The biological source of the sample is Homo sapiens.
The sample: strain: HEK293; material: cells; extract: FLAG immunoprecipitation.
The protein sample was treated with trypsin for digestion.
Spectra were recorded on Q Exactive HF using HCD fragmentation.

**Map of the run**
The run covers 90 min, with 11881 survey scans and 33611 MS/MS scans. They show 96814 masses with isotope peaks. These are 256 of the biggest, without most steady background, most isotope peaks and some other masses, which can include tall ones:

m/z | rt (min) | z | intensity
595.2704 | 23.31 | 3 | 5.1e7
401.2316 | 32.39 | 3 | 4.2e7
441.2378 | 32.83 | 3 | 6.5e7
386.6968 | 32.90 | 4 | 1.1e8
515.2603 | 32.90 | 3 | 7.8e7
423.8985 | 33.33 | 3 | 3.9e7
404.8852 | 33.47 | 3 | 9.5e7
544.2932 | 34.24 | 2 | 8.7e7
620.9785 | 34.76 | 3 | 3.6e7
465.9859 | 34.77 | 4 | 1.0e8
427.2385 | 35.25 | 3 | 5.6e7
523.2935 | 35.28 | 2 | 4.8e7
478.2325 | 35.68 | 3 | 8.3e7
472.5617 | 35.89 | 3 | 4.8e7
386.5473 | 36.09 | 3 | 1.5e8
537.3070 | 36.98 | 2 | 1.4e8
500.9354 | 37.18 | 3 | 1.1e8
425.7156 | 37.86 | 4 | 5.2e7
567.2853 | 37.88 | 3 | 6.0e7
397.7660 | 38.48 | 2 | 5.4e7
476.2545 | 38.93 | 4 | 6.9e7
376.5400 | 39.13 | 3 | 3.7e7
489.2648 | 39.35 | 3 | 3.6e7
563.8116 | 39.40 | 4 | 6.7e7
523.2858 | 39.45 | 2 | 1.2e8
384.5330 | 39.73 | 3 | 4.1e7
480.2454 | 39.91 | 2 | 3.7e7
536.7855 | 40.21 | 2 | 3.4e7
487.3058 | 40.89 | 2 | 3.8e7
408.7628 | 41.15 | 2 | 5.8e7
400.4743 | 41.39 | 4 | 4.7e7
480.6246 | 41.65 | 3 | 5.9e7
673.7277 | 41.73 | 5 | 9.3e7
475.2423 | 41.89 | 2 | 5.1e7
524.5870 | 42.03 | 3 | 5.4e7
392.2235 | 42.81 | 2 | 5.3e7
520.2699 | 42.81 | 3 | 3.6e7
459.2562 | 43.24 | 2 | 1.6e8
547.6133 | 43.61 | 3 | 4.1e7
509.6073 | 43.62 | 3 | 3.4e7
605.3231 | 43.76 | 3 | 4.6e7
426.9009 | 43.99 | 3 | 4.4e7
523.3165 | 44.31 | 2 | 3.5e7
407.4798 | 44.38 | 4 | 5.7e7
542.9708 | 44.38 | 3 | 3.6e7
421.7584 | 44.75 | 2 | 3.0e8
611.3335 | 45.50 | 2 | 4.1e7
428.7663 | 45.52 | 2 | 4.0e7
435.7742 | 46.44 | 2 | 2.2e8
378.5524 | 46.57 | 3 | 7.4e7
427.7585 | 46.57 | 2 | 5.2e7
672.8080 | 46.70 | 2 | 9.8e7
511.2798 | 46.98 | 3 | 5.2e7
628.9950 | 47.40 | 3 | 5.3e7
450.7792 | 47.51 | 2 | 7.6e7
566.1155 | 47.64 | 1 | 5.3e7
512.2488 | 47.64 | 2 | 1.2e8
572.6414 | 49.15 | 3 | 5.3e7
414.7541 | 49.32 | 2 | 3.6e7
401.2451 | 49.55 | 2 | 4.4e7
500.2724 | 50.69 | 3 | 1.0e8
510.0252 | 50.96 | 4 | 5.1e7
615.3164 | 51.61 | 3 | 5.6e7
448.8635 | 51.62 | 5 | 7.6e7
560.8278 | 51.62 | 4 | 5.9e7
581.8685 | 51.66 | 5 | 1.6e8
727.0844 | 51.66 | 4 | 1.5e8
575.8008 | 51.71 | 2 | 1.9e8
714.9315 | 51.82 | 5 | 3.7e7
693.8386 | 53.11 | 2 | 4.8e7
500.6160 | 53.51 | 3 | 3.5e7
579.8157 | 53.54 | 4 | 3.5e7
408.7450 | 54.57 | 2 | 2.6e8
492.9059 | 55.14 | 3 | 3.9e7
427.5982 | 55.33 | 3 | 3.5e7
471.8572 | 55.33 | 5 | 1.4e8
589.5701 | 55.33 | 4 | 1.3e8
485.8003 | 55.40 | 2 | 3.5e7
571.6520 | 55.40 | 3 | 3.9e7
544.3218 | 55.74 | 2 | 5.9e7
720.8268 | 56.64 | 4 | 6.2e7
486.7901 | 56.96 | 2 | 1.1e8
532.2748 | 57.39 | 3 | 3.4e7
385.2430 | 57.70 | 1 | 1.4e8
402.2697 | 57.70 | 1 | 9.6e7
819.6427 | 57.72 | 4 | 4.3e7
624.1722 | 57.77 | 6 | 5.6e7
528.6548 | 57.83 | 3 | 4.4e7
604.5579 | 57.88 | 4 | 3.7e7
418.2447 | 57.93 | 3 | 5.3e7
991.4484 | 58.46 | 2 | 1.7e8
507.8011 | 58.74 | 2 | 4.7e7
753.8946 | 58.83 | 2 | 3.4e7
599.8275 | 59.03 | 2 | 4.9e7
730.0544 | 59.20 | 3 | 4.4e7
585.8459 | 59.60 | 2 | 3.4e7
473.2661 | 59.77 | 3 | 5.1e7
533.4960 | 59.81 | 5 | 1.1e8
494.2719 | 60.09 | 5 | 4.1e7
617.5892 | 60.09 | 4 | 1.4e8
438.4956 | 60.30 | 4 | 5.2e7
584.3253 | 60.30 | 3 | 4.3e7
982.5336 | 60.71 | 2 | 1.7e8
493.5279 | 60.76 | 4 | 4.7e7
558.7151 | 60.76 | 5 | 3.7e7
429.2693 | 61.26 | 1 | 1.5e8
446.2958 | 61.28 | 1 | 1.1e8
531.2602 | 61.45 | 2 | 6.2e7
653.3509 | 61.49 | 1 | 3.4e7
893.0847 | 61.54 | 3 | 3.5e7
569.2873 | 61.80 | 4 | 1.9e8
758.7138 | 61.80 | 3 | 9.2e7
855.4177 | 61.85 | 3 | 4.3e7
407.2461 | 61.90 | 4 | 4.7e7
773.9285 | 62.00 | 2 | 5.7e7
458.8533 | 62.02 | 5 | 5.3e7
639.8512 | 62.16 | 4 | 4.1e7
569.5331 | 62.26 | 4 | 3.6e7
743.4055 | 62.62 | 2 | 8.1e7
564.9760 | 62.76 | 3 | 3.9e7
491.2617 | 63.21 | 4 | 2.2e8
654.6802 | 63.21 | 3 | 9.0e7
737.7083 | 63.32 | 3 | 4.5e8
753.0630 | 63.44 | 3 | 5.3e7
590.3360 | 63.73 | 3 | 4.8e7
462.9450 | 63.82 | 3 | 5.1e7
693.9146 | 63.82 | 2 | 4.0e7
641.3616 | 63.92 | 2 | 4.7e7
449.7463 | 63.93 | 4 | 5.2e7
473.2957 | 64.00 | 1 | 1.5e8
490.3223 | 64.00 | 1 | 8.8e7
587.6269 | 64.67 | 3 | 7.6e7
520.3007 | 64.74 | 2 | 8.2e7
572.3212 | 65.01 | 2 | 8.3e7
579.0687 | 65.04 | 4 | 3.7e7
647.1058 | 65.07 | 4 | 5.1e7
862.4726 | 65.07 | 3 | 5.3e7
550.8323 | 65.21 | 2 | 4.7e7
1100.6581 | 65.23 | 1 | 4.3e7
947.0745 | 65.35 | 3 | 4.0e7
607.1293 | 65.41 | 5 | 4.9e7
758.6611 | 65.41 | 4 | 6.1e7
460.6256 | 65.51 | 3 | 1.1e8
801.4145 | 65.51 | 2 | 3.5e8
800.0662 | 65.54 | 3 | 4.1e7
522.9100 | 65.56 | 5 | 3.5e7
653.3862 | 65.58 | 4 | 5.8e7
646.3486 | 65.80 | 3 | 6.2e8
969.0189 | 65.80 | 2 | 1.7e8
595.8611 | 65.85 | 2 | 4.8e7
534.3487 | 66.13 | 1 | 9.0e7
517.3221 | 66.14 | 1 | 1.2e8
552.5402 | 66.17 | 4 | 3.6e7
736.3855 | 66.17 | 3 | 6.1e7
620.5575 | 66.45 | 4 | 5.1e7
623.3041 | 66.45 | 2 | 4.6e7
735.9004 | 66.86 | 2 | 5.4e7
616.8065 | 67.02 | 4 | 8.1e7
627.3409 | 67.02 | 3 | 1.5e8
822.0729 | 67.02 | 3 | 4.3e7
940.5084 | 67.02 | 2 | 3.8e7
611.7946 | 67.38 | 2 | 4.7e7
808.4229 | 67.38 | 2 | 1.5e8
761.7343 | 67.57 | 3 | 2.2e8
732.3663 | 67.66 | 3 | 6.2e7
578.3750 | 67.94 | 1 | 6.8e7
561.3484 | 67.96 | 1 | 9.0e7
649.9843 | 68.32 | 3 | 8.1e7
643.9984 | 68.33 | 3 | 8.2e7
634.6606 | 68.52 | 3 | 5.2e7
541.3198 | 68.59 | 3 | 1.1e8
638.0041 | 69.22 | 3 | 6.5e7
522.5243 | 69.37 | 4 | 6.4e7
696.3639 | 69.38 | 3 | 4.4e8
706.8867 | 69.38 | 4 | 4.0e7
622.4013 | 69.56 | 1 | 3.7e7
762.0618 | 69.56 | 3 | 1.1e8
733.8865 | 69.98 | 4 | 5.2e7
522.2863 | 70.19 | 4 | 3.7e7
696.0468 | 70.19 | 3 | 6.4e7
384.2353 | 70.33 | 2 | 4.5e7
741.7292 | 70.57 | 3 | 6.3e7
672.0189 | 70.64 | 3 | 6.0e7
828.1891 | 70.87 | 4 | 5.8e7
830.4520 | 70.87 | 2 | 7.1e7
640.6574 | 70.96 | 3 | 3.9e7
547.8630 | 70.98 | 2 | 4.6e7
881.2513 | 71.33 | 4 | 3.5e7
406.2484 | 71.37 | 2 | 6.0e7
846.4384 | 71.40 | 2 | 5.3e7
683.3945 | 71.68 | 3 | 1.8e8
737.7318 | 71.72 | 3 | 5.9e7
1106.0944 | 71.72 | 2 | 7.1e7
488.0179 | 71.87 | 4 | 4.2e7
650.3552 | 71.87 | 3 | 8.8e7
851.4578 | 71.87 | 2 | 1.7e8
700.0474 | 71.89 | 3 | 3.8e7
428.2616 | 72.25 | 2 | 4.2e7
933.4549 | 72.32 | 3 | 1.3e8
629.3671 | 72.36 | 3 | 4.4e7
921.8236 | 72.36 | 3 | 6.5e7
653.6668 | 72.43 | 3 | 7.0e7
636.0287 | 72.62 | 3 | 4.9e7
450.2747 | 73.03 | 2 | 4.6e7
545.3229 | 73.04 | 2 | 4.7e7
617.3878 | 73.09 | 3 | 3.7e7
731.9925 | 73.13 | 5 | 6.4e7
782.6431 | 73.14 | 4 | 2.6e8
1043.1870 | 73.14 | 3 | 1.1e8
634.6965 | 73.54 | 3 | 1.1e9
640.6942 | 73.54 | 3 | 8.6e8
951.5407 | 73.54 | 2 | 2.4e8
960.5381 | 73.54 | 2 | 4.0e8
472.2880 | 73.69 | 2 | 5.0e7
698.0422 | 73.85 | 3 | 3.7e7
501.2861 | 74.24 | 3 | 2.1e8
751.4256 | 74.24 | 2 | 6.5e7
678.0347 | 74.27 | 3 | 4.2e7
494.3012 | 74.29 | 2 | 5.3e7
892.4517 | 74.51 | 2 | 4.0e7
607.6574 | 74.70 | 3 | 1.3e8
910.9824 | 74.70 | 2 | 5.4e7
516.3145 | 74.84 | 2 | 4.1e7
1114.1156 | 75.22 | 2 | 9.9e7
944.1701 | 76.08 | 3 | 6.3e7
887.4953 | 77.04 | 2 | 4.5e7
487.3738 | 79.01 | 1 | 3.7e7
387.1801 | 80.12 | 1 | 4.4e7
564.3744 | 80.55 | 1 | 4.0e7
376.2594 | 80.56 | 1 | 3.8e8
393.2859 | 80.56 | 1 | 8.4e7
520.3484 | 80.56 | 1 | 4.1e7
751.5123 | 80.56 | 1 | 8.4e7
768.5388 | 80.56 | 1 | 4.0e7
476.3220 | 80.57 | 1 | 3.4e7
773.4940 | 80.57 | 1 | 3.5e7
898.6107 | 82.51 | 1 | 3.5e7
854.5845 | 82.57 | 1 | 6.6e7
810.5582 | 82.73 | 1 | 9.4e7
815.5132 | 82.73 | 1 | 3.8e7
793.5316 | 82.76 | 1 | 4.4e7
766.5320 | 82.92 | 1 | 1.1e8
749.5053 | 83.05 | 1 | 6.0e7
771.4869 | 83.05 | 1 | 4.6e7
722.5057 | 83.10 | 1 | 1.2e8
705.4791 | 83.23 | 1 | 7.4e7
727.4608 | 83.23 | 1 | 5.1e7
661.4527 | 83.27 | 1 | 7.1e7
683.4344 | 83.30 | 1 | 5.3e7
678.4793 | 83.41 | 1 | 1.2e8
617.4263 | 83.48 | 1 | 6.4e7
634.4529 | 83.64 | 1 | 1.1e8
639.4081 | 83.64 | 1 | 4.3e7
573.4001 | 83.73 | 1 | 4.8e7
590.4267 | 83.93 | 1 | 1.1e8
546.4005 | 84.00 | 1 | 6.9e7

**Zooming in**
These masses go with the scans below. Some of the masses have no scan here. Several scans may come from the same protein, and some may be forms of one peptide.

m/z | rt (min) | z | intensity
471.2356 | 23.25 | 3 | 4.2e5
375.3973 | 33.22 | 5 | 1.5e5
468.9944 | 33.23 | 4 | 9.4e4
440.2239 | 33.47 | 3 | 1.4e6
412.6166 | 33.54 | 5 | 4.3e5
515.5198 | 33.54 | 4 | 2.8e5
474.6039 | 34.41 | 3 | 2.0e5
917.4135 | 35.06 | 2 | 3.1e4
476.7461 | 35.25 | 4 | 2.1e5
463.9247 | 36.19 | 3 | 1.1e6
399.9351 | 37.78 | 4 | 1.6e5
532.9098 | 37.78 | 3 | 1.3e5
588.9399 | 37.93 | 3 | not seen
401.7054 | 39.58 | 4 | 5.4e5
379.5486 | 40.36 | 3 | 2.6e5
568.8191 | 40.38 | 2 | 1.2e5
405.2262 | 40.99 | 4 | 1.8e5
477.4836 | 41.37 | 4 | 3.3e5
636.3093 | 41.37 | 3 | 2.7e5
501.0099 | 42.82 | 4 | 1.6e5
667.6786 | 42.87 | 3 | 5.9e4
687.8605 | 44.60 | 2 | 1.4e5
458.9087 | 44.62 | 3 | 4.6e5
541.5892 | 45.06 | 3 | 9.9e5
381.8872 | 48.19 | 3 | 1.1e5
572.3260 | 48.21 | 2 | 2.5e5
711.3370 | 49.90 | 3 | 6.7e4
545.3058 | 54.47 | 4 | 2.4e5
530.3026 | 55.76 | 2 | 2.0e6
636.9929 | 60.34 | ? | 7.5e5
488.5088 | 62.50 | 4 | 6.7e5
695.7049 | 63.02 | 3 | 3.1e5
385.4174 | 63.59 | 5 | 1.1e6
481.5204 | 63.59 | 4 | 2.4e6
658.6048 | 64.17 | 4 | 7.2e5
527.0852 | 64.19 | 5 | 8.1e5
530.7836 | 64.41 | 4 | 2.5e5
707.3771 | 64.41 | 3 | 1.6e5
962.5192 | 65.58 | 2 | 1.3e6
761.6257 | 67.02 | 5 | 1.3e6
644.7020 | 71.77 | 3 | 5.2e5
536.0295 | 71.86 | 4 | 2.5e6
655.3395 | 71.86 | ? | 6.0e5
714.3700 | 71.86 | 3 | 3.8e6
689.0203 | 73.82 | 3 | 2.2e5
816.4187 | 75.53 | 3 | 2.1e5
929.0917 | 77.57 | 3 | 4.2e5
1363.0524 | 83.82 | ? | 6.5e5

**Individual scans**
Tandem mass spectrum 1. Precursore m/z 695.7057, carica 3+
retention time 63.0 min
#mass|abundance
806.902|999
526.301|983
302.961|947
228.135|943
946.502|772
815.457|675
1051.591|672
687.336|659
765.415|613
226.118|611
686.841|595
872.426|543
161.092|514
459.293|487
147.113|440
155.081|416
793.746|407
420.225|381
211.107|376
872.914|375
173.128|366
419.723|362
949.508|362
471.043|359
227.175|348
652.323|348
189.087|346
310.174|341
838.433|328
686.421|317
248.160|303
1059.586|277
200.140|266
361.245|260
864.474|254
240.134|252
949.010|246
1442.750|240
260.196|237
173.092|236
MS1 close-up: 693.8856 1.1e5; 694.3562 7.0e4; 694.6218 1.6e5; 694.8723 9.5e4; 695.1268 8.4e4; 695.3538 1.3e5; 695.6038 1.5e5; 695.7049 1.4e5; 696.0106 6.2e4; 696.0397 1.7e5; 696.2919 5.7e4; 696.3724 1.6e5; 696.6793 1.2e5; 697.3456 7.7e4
Call: TSPAAKSPSAQLMEQVAQLK
Confidence: very strong
Also possible: none
Assigned peaks:
147.11  y(1)
161.09  a(2)
189.09  b(2)
240.13  int. PAA
260.20  y(2)
459.29  y(4)
686.42  y(6)
765.42  y(14)^2
815.46  y(7)
946.50  y(8)
949.01  y(18)^2
949.51  y(18)^2 13C
1059.59  y(9)
1442.75  y(13)

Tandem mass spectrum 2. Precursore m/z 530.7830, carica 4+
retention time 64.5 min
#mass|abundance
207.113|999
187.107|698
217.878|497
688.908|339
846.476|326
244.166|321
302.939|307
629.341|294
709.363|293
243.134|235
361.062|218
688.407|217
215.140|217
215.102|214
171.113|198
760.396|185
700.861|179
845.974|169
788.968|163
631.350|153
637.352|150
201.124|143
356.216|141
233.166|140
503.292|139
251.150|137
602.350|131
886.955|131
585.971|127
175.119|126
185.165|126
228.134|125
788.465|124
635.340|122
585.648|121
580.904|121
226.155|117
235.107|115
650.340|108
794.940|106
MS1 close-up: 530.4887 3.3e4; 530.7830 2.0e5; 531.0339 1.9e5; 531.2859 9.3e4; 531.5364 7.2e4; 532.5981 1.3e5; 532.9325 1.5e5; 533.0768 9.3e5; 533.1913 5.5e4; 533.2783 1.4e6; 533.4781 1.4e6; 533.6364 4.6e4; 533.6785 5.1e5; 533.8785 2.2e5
Call: SFLEILHTYQKEQLNTR
Confidence: strong
Also possible: none
Assigned peaks:
175.12  y(1)
207.11  a(2)
235.11  b(2)
356.22  int. LEI
503.29  y(4)
629.34  y(15)^3
631.35  y(5)
709.36  y(11)^2
760.40  y(6)
886.96  y(14)^2

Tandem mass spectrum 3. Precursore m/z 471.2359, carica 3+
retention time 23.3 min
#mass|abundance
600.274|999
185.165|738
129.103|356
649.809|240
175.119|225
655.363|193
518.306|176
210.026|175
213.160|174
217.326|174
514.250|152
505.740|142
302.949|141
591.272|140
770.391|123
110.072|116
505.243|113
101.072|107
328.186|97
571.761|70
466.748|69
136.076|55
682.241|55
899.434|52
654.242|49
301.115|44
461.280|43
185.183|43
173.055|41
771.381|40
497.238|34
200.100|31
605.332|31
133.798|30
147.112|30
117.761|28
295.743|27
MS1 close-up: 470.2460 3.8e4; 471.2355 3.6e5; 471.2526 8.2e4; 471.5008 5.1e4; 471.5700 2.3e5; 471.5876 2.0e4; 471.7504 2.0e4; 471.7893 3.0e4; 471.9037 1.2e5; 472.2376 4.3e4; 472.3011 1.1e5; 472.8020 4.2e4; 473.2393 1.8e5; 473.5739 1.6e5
Call: LVGDQEDHGSAKR
Confidence: very strong
Also possible: none
Assigned peaks:
101.07  imm(Q)
110.07  imm(H)
173.06  int. GD
175.12  y(1)
185.17  a(2)
213.16  b(2)
301.12  int. GDQ
328.19  y(6)^2
461.28  y(4)
505.24  y(9)-18^2
505.74  y(9)-17^2
514.25  y(9)^2
518.31  y(5)
571.76  y(10)^2
591.27  y(11)-18^2
600.27  y(11)^2
649.81  y(12)^2
655.36  y(6)
770.39  y(7)
899.43  y(8)

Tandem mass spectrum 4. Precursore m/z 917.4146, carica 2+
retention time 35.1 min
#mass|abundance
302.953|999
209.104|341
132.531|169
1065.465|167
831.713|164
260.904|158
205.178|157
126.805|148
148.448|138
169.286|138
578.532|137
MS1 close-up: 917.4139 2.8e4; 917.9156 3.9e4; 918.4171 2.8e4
Call: HASDASSISGSSNTEEVR
Confidence: weak
Also possible: none
Assigned peaks:
209.10  b(2)
1065.47  y(10)

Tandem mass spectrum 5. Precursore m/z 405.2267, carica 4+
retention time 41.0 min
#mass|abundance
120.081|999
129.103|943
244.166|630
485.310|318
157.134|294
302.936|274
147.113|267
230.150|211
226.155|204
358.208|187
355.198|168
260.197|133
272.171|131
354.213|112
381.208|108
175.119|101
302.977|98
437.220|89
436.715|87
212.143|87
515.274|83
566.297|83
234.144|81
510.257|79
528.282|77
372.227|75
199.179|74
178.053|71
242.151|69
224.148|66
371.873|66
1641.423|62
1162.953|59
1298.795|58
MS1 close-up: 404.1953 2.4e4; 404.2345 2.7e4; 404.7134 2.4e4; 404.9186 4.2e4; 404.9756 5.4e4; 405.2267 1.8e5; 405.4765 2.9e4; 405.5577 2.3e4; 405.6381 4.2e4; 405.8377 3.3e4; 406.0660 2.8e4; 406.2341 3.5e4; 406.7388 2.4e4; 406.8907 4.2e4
Call: TKQPKEC(cam)FLIQPK at M+1
Confidence: very strong
Also possible: none
Assigned peaks:
120.08  imm(F)
129.10  y(1)-18
147.11  y(1)
212.14  b(2)-18
226.16  y(2)-18
230.15  b(2)
242.15  int. IQ
244.17  y(2)
354.21  y(3)-18
355.20  y(3)-17
358.21  b(3)
372.23  y(3)
436.72  b(7)^2
437.22  b(7)^2 13C
485.31  y(4)
510.26  b(8)^2

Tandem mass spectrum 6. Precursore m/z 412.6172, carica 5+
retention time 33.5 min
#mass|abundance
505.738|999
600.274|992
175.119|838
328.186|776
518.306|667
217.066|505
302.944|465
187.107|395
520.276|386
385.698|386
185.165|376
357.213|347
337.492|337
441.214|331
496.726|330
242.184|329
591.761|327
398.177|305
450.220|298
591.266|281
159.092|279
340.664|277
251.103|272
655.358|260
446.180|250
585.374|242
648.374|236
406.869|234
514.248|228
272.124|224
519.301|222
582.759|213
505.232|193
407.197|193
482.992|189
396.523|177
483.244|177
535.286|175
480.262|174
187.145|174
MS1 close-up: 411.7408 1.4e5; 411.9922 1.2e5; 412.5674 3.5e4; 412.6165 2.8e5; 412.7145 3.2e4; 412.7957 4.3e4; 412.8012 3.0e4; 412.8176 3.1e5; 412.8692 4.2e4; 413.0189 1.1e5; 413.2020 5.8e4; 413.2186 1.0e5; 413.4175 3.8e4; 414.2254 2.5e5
Compared with scan 3, the neutral mass is about 647.36 Da heavier. The peaks in common include that scan's y(1), y(5), y(6), y(6)^2, y(9)^2 and y(11)^2.
Call: LKDYKLVGDQEDHGSAKR
Confidence: very strong
Also possible: none
Assigned peaks:
175.12  y(1)
242.18  b(2)
272.12  int. VGD
328.19  y(6)^2
357.21  b(3)
385.70  y(7)^2
441.21  y(8)-18^2
450.22  y(8)^2
505.74  y(9)-17^2
514.25  y(9)^2
518.31  y(5)
520.28  b(4)
535.29  int. KDYK
591.27  y(11)-18^2
591.76  y(11)-17^2
600.27  y(11)^2
648.37  b(5)
655.36  y(6)

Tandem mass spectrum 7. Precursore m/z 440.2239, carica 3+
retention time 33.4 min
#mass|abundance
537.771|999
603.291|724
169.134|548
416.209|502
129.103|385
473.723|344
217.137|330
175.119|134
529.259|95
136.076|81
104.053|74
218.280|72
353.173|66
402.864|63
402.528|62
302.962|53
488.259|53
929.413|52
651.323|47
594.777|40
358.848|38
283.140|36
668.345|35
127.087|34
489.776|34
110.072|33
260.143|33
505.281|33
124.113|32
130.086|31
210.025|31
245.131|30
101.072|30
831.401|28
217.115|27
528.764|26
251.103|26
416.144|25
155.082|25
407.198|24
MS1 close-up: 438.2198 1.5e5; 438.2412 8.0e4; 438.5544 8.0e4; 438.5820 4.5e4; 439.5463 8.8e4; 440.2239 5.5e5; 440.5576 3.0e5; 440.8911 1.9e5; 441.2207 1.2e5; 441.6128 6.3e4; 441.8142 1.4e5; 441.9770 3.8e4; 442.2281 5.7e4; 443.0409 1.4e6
Call: LMKDYYSSRR
Confidence: very strong
Also possible: none
Assigned peaks:
104.05  imm(M)
136.08  imm(Y)
175.12  y(1)
217.14  a(2)
245.13  b(2)
251.10  int. YS
260.14  int. MK
358.85  y(8)^3
402.53  y(9)^3
402.86  y(9)^3 13C
407.20  y(6)-18^2
416.21  y(6)^2
473.72  y(7)^2
488.26  b(4)
505.28  y(4)
528.76  y(8)-18^2
529.26  y(8)-17^2
537.77  y(8)^2
594.78  y(9)-17^2
603.29  y(9)^2
651.32  b(5)
668.35  y(5)
831.40  y(6)
929.41  y(7)-17

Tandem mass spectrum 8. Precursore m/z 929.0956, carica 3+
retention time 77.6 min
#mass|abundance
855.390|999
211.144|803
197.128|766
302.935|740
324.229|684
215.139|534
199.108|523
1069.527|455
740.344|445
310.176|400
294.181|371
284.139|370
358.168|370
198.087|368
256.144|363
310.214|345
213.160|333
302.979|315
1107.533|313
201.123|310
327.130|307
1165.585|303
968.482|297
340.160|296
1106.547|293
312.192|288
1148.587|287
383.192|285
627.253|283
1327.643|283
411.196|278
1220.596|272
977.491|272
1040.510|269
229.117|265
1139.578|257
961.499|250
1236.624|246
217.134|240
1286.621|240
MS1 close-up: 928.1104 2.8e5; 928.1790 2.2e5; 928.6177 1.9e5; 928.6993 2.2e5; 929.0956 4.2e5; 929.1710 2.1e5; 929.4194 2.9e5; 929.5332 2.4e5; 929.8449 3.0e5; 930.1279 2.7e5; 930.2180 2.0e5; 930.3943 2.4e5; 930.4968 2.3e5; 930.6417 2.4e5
Call: no confident match

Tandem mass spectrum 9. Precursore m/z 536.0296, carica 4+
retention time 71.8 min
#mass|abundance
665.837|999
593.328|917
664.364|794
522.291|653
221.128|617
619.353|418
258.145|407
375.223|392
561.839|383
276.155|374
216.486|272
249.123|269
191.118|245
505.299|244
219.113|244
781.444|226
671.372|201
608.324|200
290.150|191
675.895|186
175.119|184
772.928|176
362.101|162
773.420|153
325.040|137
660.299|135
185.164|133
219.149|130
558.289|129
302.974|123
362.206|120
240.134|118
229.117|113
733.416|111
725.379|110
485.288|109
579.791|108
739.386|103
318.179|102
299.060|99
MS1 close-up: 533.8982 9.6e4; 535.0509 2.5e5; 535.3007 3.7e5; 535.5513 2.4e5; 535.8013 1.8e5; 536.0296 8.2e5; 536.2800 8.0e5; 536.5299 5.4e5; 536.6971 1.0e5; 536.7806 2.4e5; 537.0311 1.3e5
Call: ATKEQLKAVMDDFAAFVEK
Confidence: very strong
Also possible: none
Assigned peaks:
191.12  int. FA-28
219.11  int. FA
229.12  int. VE
258.15  y(2)-18
276.16  y(2)
290.15  int. FAA
318.18  int. AFV
362.10  int. MDD
375.22  y(3)
485.29  b(9)^2
522.29  y(4)
558.29  b(5)
593.33  y(5)
608.32  b(11)^2
664.36  y(6)
665.84  b(12)^2
671.37  b(6)

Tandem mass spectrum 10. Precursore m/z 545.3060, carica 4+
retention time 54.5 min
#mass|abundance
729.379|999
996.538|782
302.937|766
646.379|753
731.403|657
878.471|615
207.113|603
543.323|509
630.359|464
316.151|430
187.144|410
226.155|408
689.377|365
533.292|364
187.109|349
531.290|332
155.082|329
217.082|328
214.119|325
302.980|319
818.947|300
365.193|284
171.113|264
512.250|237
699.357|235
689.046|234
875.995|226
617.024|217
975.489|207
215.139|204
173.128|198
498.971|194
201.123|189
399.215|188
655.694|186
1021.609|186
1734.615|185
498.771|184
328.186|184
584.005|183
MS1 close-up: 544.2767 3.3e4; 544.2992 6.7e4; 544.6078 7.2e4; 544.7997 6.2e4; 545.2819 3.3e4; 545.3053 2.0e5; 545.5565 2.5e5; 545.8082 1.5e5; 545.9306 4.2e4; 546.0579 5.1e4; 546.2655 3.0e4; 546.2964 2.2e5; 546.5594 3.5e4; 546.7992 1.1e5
Call: ITDVLAKSEPKPGLPEDLQK
Confidence: strong
Also possible: none
Assigned peaks:
187.14  a(2)
215.14  b(2)
316.15  int. TDV
328.19  int. DVL
365.19  y(6)^2
498.77  y(9)^2
617.02  y(17)^3
689.05  y(19)^3
689.38  y(19)^3 13C
729.38  y(6)
818.95  y(15)^2
996.54  y(9)

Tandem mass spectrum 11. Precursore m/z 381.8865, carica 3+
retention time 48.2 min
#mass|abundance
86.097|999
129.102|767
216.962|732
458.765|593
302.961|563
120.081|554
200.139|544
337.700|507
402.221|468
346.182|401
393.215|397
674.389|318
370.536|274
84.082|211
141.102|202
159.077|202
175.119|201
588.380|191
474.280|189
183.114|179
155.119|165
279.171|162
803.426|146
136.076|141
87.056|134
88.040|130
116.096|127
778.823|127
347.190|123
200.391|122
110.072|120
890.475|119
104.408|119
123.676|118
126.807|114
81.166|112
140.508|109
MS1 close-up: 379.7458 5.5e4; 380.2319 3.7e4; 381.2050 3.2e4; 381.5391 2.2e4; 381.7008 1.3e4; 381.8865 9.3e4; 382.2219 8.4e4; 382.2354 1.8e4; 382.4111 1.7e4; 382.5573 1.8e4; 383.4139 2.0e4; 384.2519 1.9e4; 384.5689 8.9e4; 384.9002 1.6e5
Call: NLLESLKGNR
Confidence: very strong
Also possible: none
Assigned peaks:
84.08  imm(K-17)
86.10  imm(L/I)
87.06  a(1)
175.12  y(1)
200.14  a(2)
337.70  y(6)^2
346.18  y(3)
393.22  y(7)-18^2
402.22  y(7)^2
458.77  y(8)^2
474.28  y(4)
674.39  y(6)
803.43  y(7)

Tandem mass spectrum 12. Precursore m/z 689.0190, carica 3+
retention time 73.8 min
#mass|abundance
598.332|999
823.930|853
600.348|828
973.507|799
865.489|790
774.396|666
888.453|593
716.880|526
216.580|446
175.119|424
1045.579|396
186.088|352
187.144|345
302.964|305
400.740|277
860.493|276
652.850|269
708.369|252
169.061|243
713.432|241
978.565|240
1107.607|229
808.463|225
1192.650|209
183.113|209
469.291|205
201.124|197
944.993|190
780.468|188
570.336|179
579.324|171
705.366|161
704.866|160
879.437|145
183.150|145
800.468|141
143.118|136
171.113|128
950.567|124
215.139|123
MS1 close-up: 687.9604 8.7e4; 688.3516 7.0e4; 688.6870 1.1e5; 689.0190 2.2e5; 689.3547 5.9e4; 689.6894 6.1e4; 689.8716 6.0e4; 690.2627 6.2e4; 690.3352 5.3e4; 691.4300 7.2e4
Call: GQEDLLSEFGQFLPEAKR at M+1
Confidence: strong
Also possible: none
Assigned peaks:
169.06  b(2)-17
175.12  y(1)
186.09  b(2)
600.35  y(5)
704.87  y(12)^2
705.37  y(12)^2 13C
713.43  y(6)
860.49  y(7)
1045.58  y(9)
1192.65  y(10)

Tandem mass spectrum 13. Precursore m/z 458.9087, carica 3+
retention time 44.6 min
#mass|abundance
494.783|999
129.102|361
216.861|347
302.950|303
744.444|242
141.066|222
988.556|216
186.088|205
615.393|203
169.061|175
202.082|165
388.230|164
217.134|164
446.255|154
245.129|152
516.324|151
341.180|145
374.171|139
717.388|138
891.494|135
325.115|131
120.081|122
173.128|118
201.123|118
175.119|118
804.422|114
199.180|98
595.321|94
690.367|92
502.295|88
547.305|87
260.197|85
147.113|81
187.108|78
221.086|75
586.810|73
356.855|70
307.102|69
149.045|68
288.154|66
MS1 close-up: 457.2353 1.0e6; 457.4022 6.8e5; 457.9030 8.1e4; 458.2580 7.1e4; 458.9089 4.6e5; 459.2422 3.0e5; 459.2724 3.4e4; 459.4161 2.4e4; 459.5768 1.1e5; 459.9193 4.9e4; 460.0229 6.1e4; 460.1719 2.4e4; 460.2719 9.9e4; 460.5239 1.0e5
Call: ANSNPFEVKVNR
Confidence: very strong
Also possible: none
Assigned peaks:
120.08  imm(F)
169.06  b(2)-17
175.12  y(1)
186.09  b(2)
202.08  int. NS
217.13  int. PF-28
245.13  int. PF
374.17  int. PFE
388.23  y(3)
446.26  y(7)^2
494.78  y(8)^2
516.32  y(4)
586.81  y(10)-17^2
595.32  y(10)^2
615.39  y(5)
744.44  y(6)
988.56  y(8)

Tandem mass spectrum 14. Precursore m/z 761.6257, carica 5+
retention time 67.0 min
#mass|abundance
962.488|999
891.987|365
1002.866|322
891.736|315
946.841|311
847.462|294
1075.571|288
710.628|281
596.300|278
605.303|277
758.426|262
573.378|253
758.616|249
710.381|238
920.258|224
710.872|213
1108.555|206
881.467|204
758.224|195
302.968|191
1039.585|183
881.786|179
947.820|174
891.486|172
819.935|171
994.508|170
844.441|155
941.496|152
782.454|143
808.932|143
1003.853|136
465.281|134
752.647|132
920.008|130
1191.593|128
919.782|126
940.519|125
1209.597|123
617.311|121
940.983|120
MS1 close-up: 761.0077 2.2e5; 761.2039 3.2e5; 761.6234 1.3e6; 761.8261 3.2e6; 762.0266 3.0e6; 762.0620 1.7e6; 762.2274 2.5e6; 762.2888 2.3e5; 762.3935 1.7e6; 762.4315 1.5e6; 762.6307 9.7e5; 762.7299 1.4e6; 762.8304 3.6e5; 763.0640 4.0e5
Call: KLFLAPKPAPVLESSFKDRDHFQLGSLSHLLNAK
Confidence: weak
Also possible: none
Assigned peaks:
573.38  b(5)
758.22  parent-17^5
758.43  parent-17^5 13C
782.45  y(7)
881.47  y(23)^3
946.84  y(25)^3
1002.87  y(27)^3
1039.59  y(10)

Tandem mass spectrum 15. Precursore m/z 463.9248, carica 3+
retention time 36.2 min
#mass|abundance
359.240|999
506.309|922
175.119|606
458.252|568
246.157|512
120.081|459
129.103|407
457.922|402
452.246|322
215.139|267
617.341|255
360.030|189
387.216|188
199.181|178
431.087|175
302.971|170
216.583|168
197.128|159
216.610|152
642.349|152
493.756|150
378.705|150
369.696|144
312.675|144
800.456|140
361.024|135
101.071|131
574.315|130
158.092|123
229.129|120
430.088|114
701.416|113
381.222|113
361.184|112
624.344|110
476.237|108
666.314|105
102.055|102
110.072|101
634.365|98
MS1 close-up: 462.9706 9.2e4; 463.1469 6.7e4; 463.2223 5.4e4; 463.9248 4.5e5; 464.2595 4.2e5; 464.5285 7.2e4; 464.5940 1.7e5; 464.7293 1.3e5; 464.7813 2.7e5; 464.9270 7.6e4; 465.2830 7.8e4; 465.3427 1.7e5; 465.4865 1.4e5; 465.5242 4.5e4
Call: EIRKDNQFLAR
Confidence: very strong
Also possible: none
Assigned peaks:
101.07  imm(Q)
102.06  a(1)
120.08  imm(F)
158.09  y(1)-17
175.12  y(1)
215.14  a(2)
229.13  y(2)-17
246.16  y(2)
312.68  b(5)-18^2
359.24  y(3)
369.70  b(6)-18^2
378.71  b(6)^2
381.22  b(3)-18
457.92  parent-18^3
458.25  parent-17^3
506.31  y(4)
574.32  y(9)^2
617.34  y(5)-17
624.34  b(5)-18
634.37  y(5)
642.35  b(5)

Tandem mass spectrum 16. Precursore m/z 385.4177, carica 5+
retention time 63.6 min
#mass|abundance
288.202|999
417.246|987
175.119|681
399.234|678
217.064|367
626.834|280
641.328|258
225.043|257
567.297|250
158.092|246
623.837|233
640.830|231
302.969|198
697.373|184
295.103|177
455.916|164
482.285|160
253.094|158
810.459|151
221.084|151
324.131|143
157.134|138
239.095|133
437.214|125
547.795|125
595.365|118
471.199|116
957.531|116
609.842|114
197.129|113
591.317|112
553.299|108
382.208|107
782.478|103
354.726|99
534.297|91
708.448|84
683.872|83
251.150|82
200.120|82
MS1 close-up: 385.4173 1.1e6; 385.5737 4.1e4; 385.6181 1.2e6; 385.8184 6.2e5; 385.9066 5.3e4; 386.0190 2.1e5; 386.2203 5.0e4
Call: LADHFGGKLHLGFIEIR
Confidence: strong
Also possible: none
Assigned peaks:
157.13  a(2)
158.09  y(1)-17
175.12  y(1)
200.12  y(3)-18^2
251.15  int. LH
253.09  int. DH
288.20  y(2)
324.13  int. ADH
399.23  y(3)-18
417.25  y(3)
437.21  b(4)
471.20  int. ADHF
623.84  b(12)^2
697.37  b(13)^2

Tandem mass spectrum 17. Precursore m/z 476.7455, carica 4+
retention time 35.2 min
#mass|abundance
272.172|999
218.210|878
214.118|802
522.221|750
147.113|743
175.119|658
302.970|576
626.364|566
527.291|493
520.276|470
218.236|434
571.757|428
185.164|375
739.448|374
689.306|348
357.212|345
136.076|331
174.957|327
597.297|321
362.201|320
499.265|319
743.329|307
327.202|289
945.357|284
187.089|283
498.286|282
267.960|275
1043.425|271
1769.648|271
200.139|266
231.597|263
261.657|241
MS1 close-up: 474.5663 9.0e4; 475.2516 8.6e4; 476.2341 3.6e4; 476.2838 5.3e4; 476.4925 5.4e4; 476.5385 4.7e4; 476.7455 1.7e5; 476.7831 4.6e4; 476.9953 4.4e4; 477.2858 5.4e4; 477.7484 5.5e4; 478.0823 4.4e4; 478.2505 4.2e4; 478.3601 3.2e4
Call: LKDYKLVGDQEDHGSAK at M+1
Confidence: very strong
Also possible: none
Assigned peaks:
136.08  imm(Y)
147.11  y(1)
200.14  y(2)-18
357.21  b(3)
362.20  y(4)
499.27  y(5)
520.28  b(4)
522.22  y(10)^2
571.76  y(11)^2
597.30  y(16)^3
743.33  y(7)
1043.43  y(10)

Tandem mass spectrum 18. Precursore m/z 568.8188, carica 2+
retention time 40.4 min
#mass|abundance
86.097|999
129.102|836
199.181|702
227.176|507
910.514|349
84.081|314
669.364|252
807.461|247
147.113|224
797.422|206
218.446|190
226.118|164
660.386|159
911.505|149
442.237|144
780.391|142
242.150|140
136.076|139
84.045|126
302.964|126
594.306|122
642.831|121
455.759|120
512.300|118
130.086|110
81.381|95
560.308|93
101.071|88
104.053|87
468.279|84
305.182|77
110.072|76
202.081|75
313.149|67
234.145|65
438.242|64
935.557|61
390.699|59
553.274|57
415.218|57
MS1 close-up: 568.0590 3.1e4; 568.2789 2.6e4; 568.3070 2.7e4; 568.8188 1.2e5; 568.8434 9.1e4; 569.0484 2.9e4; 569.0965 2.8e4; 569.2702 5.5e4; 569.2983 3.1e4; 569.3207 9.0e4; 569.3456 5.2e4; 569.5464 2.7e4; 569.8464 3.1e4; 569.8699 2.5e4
Call: SNKFAIETVK
Confidence: strong
Also possible: none
Assigned peaks:
84.05  imm(E-18)
84.08  imm(K-17)
86.10  imm(L/I)
129.10  y(1)-18
130.09  y(1)-17
147.11  y(1)
202.08  b(2)
313.15  b(3)-17
415.22  int. AIET
468.28  y(8)^2
560.31  parent-17^2
660.39  y(6)
807.46  y(7)
935.56  y(8)

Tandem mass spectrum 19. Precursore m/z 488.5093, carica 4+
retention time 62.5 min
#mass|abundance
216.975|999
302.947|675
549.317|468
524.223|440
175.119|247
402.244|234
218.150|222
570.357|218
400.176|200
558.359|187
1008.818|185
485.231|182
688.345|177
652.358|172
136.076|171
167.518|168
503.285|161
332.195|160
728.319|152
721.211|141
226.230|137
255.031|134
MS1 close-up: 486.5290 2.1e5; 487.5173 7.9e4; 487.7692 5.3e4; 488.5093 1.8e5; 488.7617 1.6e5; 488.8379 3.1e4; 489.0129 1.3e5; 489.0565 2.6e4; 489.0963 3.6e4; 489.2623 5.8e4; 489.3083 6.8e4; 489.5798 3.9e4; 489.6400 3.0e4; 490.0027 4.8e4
Call: DRDHFQLGSLSHLLNAK
Confidence: strong
Also possible: none
Assigned peaks:
218.15  y(2)
332.20  y(3)
400.18  b(6)^2
485.23  b(8)^2
524.22  b(4)
558.36  y(5)

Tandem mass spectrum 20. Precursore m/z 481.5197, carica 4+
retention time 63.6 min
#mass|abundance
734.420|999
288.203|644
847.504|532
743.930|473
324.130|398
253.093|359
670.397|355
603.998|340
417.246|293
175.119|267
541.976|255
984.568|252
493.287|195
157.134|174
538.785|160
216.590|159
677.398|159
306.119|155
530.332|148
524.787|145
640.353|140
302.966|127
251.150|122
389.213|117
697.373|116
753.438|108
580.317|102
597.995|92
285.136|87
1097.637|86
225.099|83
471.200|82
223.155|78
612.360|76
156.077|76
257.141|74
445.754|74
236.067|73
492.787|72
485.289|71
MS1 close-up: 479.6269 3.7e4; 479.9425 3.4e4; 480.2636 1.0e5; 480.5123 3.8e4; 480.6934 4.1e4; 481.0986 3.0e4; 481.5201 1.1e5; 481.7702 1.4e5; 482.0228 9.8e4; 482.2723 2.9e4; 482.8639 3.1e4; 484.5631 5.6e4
The same neutral mass as scan 16, at another charge and at about the same time. Shared peaks include that scan's b(13)^2, y(1), y(2) and y(3).
Call: LADHFGGKLHLGFIEIR
Confidence: very strong
Also possible: none
Assigned peaks:
157.13  a(2)
175.12  y(1)
223.16  int. LH-28
225.10  int. DH-28
251.15  int. LH
253.09  int. DH
257.14  int. HF-28
285.14  int. HF
288.20  y(2)
324.13  int. ADH
417.25  y(3)
471.20  int. ADHF
492.79  y(8)^2
530.33  y(4)
538.79  b(10)^2
541.98  y(14)^3
580.32  y(15)^3
604.00  y(16)^3
670.40  y(12)^2
677.40  y(5)
697.37  b(13)^2
734.42  y(6)
743.93  y(13)^2
847.50  y(7)
984.57  y(8)

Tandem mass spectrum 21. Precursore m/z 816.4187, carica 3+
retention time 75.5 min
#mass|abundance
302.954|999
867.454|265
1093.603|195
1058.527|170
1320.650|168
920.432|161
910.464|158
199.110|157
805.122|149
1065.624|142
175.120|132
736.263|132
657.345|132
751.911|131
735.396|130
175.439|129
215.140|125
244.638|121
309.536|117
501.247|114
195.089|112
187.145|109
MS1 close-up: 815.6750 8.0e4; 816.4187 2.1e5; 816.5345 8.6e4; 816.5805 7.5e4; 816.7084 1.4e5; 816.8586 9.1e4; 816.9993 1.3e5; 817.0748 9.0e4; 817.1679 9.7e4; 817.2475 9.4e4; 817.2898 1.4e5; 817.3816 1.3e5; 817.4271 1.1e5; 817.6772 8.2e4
Call: no peptide assigned

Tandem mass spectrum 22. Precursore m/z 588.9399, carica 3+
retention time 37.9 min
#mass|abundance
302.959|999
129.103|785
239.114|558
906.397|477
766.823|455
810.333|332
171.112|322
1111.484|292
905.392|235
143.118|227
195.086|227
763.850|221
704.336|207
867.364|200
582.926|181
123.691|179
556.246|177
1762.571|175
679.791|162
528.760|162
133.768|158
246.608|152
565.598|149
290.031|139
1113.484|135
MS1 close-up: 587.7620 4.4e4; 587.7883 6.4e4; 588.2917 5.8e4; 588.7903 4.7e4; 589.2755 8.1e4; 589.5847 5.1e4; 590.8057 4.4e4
Call: THTGEKPFTC(cam)EIC(cam)GK
Confidence: weak
Also possible: none
Assigned peaks:
129.10  y(1)-18
239.11  b(2)
556.25  y(9)^2
763.85  y(13)^2
867.36  y(7)
1111.48  y(9)

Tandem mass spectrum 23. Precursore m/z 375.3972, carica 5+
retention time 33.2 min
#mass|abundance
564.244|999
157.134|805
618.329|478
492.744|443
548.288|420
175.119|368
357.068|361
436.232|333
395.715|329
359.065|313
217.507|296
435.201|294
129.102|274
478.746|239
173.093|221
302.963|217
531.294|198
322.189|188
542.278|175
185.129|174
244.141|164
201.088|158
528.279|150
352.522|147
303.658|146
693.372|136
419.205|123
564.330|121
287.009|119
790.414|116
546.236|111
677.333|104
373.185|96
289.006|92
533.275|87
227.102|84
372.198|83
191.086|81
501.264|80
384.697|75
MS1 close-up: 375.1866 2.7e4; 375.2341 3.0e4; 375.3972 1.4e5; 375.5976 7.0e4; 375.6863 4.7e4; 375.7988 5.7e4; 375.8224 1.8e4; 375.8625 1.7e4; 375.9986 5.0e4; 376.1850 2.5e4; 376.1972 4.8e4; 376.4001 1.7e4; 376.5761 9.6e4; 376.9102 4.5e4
Call: RSEGGHRGFVPEKNFR
Confidence: very strong
Also possible: none
Assigned peaks:
175.12  y(1)
244.14  b(2)
322.19  y(2)
373.19  b(3)
395.72  y(6)^2
419.21  b(8)^2
436.23  y(3)
492.74  b(9)^2
533.28  b(10)-18^2
542.28  b(10)^2
564.33  y(4)
693.37  y(5)

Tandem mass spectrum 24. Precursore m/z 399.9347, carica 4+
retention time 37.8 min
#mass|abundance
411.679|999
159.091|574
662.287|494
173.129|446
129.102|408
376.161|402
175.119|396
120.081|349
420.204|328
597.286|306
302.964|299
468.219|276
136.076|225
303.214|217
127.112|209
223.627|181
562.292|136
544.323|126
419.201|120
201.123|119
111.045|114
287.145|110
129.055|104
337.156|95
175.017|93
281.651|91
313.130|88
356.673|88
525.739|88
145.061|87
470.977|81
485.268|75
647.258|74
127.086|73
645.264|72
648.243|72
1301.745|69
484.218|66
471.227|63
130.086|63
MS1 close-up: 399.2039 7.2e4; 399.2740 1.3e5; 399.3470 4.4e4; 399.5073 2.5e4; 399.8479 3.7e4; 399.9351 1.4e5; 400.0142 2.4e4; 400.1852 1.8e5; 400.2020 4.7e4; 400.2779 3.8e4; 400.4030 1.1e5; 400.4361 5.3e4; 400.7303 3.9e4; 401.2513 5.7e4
Call: FRDQDLASCDRDR
Confidence: very strong
Also possible: none
Assigned peaks:
120.08  imm(F)
175.12  y(1)
223.63  y(3)^2
287.15  b(2)-17
376.16  y(6)^2
411.68  y(7)^2
419.20  b(3)
468.22  y(8)^2
525.74  y(9)^2
645.26  b(5)-17
647.26  y(5)-17
662.29  b(5)

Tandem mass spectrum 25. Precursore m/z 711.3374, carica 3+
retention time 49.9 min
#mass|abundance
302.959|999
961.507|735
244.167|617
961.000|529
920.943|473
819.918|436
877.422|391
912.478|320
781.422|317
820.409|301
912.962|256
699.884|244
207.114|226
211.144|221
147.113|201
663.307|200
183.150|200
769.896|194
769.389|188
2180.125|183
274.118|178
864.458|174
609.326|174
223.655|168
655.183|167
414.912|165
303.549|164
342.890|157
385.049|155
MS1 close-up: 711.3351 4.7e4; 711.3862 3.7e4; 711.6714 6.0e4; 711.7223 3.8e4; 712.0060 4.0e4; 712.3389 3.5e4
Call: GSFSDTGLGDGKMKSDSFAPK
Confidence: strong
Also possible: none
Assigned peaks:
147.11  y(1)
244.17  y(2)
274.12  b(3)-18
769.39  y(15)^2
769.90  y(15)^2 13C
819.92  y(16)^2
877.42  y(17)^2
920.94  y(18)^2

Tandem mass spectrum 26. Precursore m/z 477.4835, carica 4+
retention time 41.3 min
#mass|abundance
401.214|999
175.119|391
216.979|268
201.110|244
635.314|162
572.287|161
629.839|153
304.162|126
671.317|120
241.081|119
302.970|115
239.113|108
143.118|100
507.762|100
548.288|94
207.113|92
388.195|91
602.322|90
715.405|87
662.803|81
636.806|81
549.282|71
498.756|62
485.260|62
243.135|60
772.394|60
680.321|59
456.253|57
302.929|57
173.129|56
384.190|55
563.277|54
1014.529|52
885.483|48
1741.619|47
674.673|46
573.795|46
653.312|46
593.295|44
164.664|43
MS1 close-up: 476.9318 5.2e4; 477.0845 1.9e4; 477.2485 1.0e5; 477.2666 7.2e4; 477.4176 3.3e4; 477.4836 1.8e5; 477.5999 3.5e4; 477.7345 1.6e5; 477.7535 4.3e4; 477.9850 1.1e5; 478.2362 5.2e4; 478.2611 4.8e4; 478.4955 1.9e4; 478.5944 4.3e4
Call: QRKTEELEEESFPER
Confidence: very strong
Also possible: none
Assigned peaks:
175.12  y(1)
201.11  y(3)^2
243.14  int. EL
304.16  y(2)
384.19  y(3)-17
401.21  y(3)
498.76  b(8)-18^2
507.76  b(8)^2
548.29  y(4)
563.28  b(9)-18^2
572.29  b(9)^2
635.31  y(5)
636.81  b(10)^2
671.32  b(11)-18^2
680.32  b(11)^2
772.39  b(6)
885.48  b(7)
1014.53  b(8)

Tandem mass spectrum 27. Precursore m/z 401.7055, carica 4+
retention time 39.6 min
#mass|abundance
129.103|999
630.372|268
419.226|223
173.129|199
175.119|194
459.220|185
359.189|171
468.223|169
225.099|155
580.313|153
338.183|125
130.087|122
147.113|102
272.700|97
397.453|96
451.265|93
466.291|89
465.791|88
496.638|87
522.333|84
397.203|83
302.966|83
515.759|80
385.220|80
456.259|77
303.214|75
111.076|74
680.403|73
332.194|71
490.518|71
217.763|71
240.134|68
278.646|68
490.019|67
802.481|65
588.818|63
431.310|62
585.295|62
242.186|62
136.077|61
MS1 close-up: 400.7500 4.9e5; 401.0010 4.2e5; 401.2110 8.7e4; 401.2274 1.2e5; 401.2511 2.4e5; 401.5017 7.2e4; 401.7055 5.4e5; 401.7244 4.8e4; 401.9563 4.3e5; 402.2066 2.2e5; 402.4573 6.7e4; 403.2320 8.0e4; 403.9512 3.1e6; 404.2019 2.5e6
Call: HSLLEHMSLHSGQK
Confidence: very strong
Also possible: none
Assigned peaks:
129.10  y(1)-18
130.09  y(1)-17
147.11  y(1)
225.10  b(2)
278.65  y(5)^2
332.19  y(3)
338.18  b(3)
359.19  b(6)^2
397.20  parent-18^4
397.45  parent-17^4
419.23  y(4)
451.27  b(4)
459.22  b(8)-18^2
468.22  b(8)^2
515.76  b(9)-18^2
580.31  b(5)

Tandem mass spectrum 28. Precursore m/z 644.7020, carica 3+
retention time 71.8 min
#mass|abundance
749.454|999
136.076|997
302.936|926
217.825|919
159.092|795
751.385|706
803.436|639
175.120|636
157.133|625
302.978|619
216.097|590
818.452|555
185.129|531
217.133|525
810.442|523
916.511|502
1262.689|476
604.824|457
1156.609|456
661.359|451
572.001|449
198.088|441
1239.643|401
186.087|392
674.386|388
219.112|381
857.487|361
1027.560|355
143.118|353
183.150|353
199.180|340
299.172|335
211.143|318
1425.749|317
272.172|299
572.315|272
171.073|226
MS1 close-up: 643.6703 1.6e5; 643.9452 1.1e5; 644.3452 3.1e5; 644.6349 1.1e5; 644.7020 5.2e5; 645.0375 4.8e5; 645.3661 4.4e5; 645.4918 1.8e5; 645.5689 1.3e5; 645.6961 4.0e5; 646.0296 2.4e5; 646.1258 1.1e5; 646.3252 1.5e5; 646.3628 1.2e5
Compared with scan 11, the neutral mass is about 788.45 Da heavier. Shared peaks include that scan's y(1), y(6) and y(7).
Call: FAIETVKNLLESLKGNR
Confidence: strong
Also possible: none
Assigned peaks:
175.12  y(1)
219.11  b(2)
572.00  y(15)^3
661.36  b(6)
674.39  y(6)
803.44  y(7)
857.49  y(15)^2
916.51  y(8)

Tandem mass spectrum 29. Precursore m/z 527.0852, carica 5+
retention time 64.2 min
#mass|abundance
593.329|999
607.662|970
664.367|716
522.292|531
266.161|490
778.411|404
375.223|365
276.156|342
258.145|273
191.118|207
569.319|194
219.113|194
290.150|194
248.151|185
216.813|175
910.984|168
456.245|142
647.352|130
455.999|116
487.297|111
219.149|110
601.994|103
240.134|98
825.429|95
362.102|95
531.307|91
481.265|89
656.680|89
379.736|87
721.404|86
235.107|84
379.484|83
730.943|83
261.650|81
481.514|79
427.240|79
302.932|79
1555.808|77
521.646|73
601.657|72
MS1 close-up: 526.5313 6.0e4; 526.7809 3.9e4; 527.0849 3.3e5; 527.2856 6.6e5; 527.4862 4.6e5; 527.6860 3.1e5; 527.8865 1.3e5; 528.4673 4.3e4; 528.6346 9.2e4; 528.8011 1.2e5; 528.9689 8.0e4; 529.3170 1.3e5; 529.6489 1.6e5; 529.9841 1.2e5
Against scan 9, the neutral mass is about 490.30 Da heavier. The peaks in common include scan 9's y(2), y(3), y(4), y(5) and y(6). Moved by the same mass, divided by the ion's charge: that scan's b(12)^2 to 910.98 (b(16)^2 here).
Call: HKPKATKEQLKAVMDDFAAFVEK
Confidence: strong
Also possible: none
Assigned peaks:
191.12  int. FA-28
219.11  int. FA
248.15  b(2)-18
258.15  y(2)-18
261.65  y(4)^2
266.16  b(2)
276.16  y(2)
290.15  int. FAA
362.10  int. MDD
375.22  y(3)
487.30  b(13)^3
522.29  y(4)
569.32  b(15)^3
593.33  y(5)
607.66  b(16)^3
656.68  b(17)^3
664.37  y(6)
910.98  b(16)^2

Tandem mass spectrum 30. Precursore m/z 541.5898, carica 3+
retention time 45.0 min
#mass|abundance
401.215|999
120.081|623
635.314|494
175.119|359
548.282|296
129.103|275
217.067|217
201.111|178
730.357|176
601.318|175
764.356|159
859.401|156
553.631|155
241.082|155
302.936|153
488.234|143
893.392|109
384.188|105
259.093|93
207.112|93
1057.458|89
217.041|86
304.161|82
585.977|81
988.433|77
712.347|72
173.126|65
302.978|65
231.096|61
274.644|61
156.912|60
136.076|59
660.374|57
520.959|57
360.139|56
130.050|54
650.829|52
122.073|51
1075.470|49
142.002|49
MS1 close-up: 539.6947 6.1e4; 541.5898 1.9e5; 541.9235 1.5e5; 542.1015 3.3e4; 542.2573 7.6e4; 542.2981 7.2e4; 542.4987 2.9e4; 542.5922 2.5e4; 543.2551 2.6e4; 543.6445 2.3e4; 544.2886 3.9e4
Compared with scan 26, the neutral mass is about 284.16 Da lighter. The peaks in common include that scan's y(1), y(2), y(3), y(3)^2, y(4) and y(5). Shifted by that mass: scan 26's b(6) to 488.23 (b(4) here), b(7) to 601.32 (b(5) here), b(8) to 730.36 (b(6) here).
Call: KTEELEEESFPER
Confidence: very strong
Also possible: none
Assigned peaks:
120.08  imm(F)
175.12  y(1)
201.11  y(3)^2
231.10  int. TE
241.08  int. EE-18
259.09  int. EE
274.64  y(4)^2
304.16  y(2)
360.14  int. TEE
384.19  y(3)-17
401.22  y(3)
488.23  b(4)
548.28  y(4)
601.32  b(5)
635.31  y(5)
712.35  b(6)-18
730.36  b(6)
764.36  y(6)
859.40  b(7)
893.39  y(7)
1057.46  b(9)-18
1075.47  b(9)

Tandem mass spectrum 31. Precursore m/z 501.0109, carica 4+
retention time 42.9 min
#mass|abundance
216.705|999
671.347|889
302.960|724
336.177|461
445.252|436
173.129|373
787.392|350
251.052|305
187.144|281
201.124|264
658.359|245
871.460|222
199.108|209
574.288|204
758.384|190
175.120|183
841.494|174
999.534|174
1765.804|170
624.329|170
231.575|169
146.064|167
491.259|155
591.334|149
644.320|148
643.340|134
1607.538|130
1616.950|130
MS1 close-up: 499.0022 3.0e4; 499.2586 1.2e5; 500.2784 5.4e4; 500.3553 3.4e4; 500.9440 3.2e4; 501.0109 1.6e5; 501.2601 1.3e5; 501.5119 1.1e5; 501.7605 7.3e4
Call: MSLQEREKQLSPEAQAR
Confidence: strong
Also possible: none
Assigned peaks:
175.12  y(1)
336.18  y(6)^2
445.25  y(4)
491.26  y(9)-18^2
574.29  y(5)
671.35  y(6)
758.38  y(7)
871.46  y(8)
999.53  y(9)

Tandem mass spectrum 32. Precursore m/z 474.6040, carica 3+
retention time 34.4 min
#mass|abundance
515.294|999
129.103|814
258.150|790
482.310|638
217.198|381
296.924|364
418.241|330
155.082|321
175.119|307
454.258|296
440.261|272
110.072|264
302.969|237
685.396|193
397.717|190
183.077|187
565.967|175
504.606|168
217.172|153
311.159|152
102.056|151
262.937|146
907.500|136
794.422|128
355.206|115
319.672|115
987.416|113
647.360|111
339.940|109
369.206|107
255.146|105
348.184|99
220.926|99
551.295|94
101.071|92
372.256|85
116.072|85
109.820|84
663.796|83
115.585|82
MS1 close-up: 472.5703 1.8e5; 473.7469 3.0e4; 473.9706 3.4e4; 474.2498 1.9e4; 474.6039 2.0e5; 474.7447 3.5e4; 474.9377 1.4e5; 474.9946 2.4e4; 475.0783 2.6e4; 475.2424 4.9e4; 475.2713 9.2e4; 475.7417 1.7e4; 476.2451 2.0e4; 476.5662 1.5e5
Call: KTRHDVGLPGVSR
Confidence: very strong
Also possible: none
Assigned peaks:
110.07  imm(H)
155.08  int. PG
175.12  y(1)
258.15  y(5)^2
311.16  b(5)-17^2
319.67  b(5)^2
369.21  b(6)^2
397.72  b(7)^2
418.24  y(4)
454.26  b(8)^2
515.29  y(5)
647.36  y(12)^2
685.40  y(7)
794.42  b(7)
907.50  b(8)

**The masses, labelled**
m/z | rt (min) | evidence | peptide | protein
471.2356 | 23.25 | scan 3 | LVGDQEDHGSAKR | ZBTB24
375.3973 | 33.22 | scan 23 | RSEGGHRGFVPEKNFR | THRAP3
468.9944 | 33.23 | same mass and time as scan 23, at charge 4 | RSEGGHRGFVPEKNFR | THRAP3
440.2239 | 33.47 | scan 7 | LMKDYYSSRR | CMSS1
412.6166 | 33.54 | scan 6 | LKDYKLVGDQEDHGSAKR | ZBTB24
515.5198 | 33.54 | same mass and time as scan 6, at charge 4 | LKDYKLVGDQEDHGSAKR | ZBTB24
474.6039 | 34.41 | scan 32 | KTRHDVGLPGVSR | NOP14
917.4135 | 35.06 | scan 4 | HASDASSISGSSNTEEVR (uncertain) | ZBTB24, if the peptide is right
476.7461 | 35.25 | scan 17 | LKDYKLVGDQEDHGSAK at M+1 | ZBTB24
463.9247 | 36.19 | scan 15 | EIRKDNQFLAR | NOP14
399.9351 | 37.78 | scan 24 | FRDQDLASCDRDR | LUC7L2
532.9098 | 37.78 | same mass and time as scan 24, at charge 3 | FRDQDLASCDRDR | LUC7L2
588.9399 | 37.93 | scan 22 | THTGEKPFTC(cam)EIC(cam)GK (uncertain) | ZBTB24, if the peptide is right
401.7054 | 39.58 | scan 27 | HSLLEHMSLHSGQK | ZBTB24
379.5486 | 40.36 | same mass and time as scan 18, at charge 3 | SNKFAIETVK | MTPAP
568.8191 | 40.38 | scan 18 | SNKFAIETVK | MTPAP
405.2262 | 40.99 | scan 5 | TKQPKEC(cam)FLIQPK at M+1 | CMSS1
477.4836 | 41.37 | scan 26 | QRKTEELEEESFPER | THRAP3
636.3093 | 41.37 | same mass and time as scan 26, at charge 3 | QRKTEELEEESFPER | THRAP3
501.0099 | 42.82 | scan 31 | MSLQEREKQLSPEAQAR | PHF14
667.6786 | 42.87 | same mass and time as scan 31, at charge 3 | MSLQEREKQLSPEAQAR | PHF14
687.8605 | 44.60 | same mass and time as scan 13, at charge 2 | ANSNPFEVKVNR | NOP14
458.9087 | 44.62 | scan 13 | ANSNPFEVKVNR | NOP14
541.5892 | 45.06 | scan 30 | KTEELEEESFPER | THRAP3
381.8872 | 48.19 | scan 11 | NLLESLKGNR | MTPAP
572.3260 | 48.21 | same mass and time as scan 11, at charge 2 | NLLESLKGNR | MTPAP
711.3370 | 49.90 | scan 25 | GSFSDTGLGDGKMKSDSFAPK | THRAP3
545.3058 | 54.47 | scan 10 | ITDVLAKSEPKPGLPEDLQK | CMSS1
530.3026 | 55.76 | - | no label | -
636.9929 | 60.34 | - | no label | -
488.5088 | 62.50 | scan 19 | DRDHFQLGSLSHLLNAK | AP3B2
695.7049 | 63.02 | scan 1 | TSPAAKSPSAQLMEQVAQLK | DCTN1
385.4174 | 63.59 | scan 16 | LADHFGGKLHLGFIEIR | LUC7L2
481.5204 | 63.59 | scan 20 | LADHFGGKLHLGFIEIR | LUC7L2
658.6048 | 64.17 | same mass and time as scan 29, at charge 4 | HKPKATKEQLKAVMDDFAAFVEK | ALB
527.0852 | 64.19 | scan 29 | HKPKATKEQLKAVMDDFAAFVEK | ALB
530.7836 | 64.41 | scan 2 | SFLEILHTYQKEQLNTR | SIN3B
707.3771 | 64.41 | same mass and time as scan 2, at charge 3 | SFLEILHTYQKEQLNTR | SIN3B
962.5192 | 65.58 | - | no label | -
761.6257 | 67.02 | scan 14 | KLFLAPKPAPVLESSFKDRDHFQLGSLSHLLNAK (uncertain) | AP3B2, if the peptide is right
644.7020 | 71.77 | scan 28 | FAIETVKNLLESLKGNR | MTPAP
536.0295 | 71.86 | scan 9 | ATKEQLKAVMDDFAAFVEK | ALB
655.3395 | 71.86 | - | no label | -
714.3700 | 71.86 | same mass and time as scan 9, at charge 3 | ATKEQLKAVMDDFAAFVEK | ALB
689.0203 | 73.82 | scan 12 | GQEDLLSEFGQFLPEAKR at M+1 | SIN3B
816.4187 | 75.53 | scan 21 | no label | -
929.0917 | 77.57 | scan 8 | no label | -
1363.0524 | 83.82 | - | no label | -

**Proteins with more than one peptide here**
- Scans 2 and 12: 2 peptides of Paired amphipathic helix protein Sin3b (SIN3B, O75182). These scans cover residues 185-201 and 223-240 of its 1162 residues.
- Scans 3, 6, 17 and 27: 4 peptides of Zinc finger and BTB domain-containing protein 24 (ZBTB24, O43167). These scans cover residues 264-281 and 363-376 of its 697 residues. Scans 4 and 22 may belong here too.
- Scans 5, 7 and 10: 3 peptides of Protein CMSS1 (CMSS1, Q9BQ75). These scans cover residues 49-61 and 78-107 of its 279 residues.
- Scans 9 and 29: 2 peptides of Albumin (ALB, P02768). These scans cover residues 559-581 of its 609 residues.
- Scans 11, 18 and 28: 3 peptides of Poly(A) RNA polymerase, mitochondrial (MTPAP, Q9NVV4). These scans cover residues 546-565 of its 582 residues.
- Scans 13, 15 and 32: 3 peptides of Nucleolar protein 14 (NOP14, P78316). These scans cover residues 27-38, 47-59 and 806-816 of its 857 residues.
- Scans 16, 20 and 24: 2 peptides of Putative RNA-binding protein Luc7-like 2 (LUC7L2, Q9Y383). These scans cover residues 206-222 and 340-352 of its 392 residues.
- Scans 23, 25, 26 and 30: 4 peptides of Thyroid hormone receptor-associated protein 3 (THRAP3, Q9Y2W1). These scans cover residues 376-396, 484-498 and 507-522 of its 955 residues.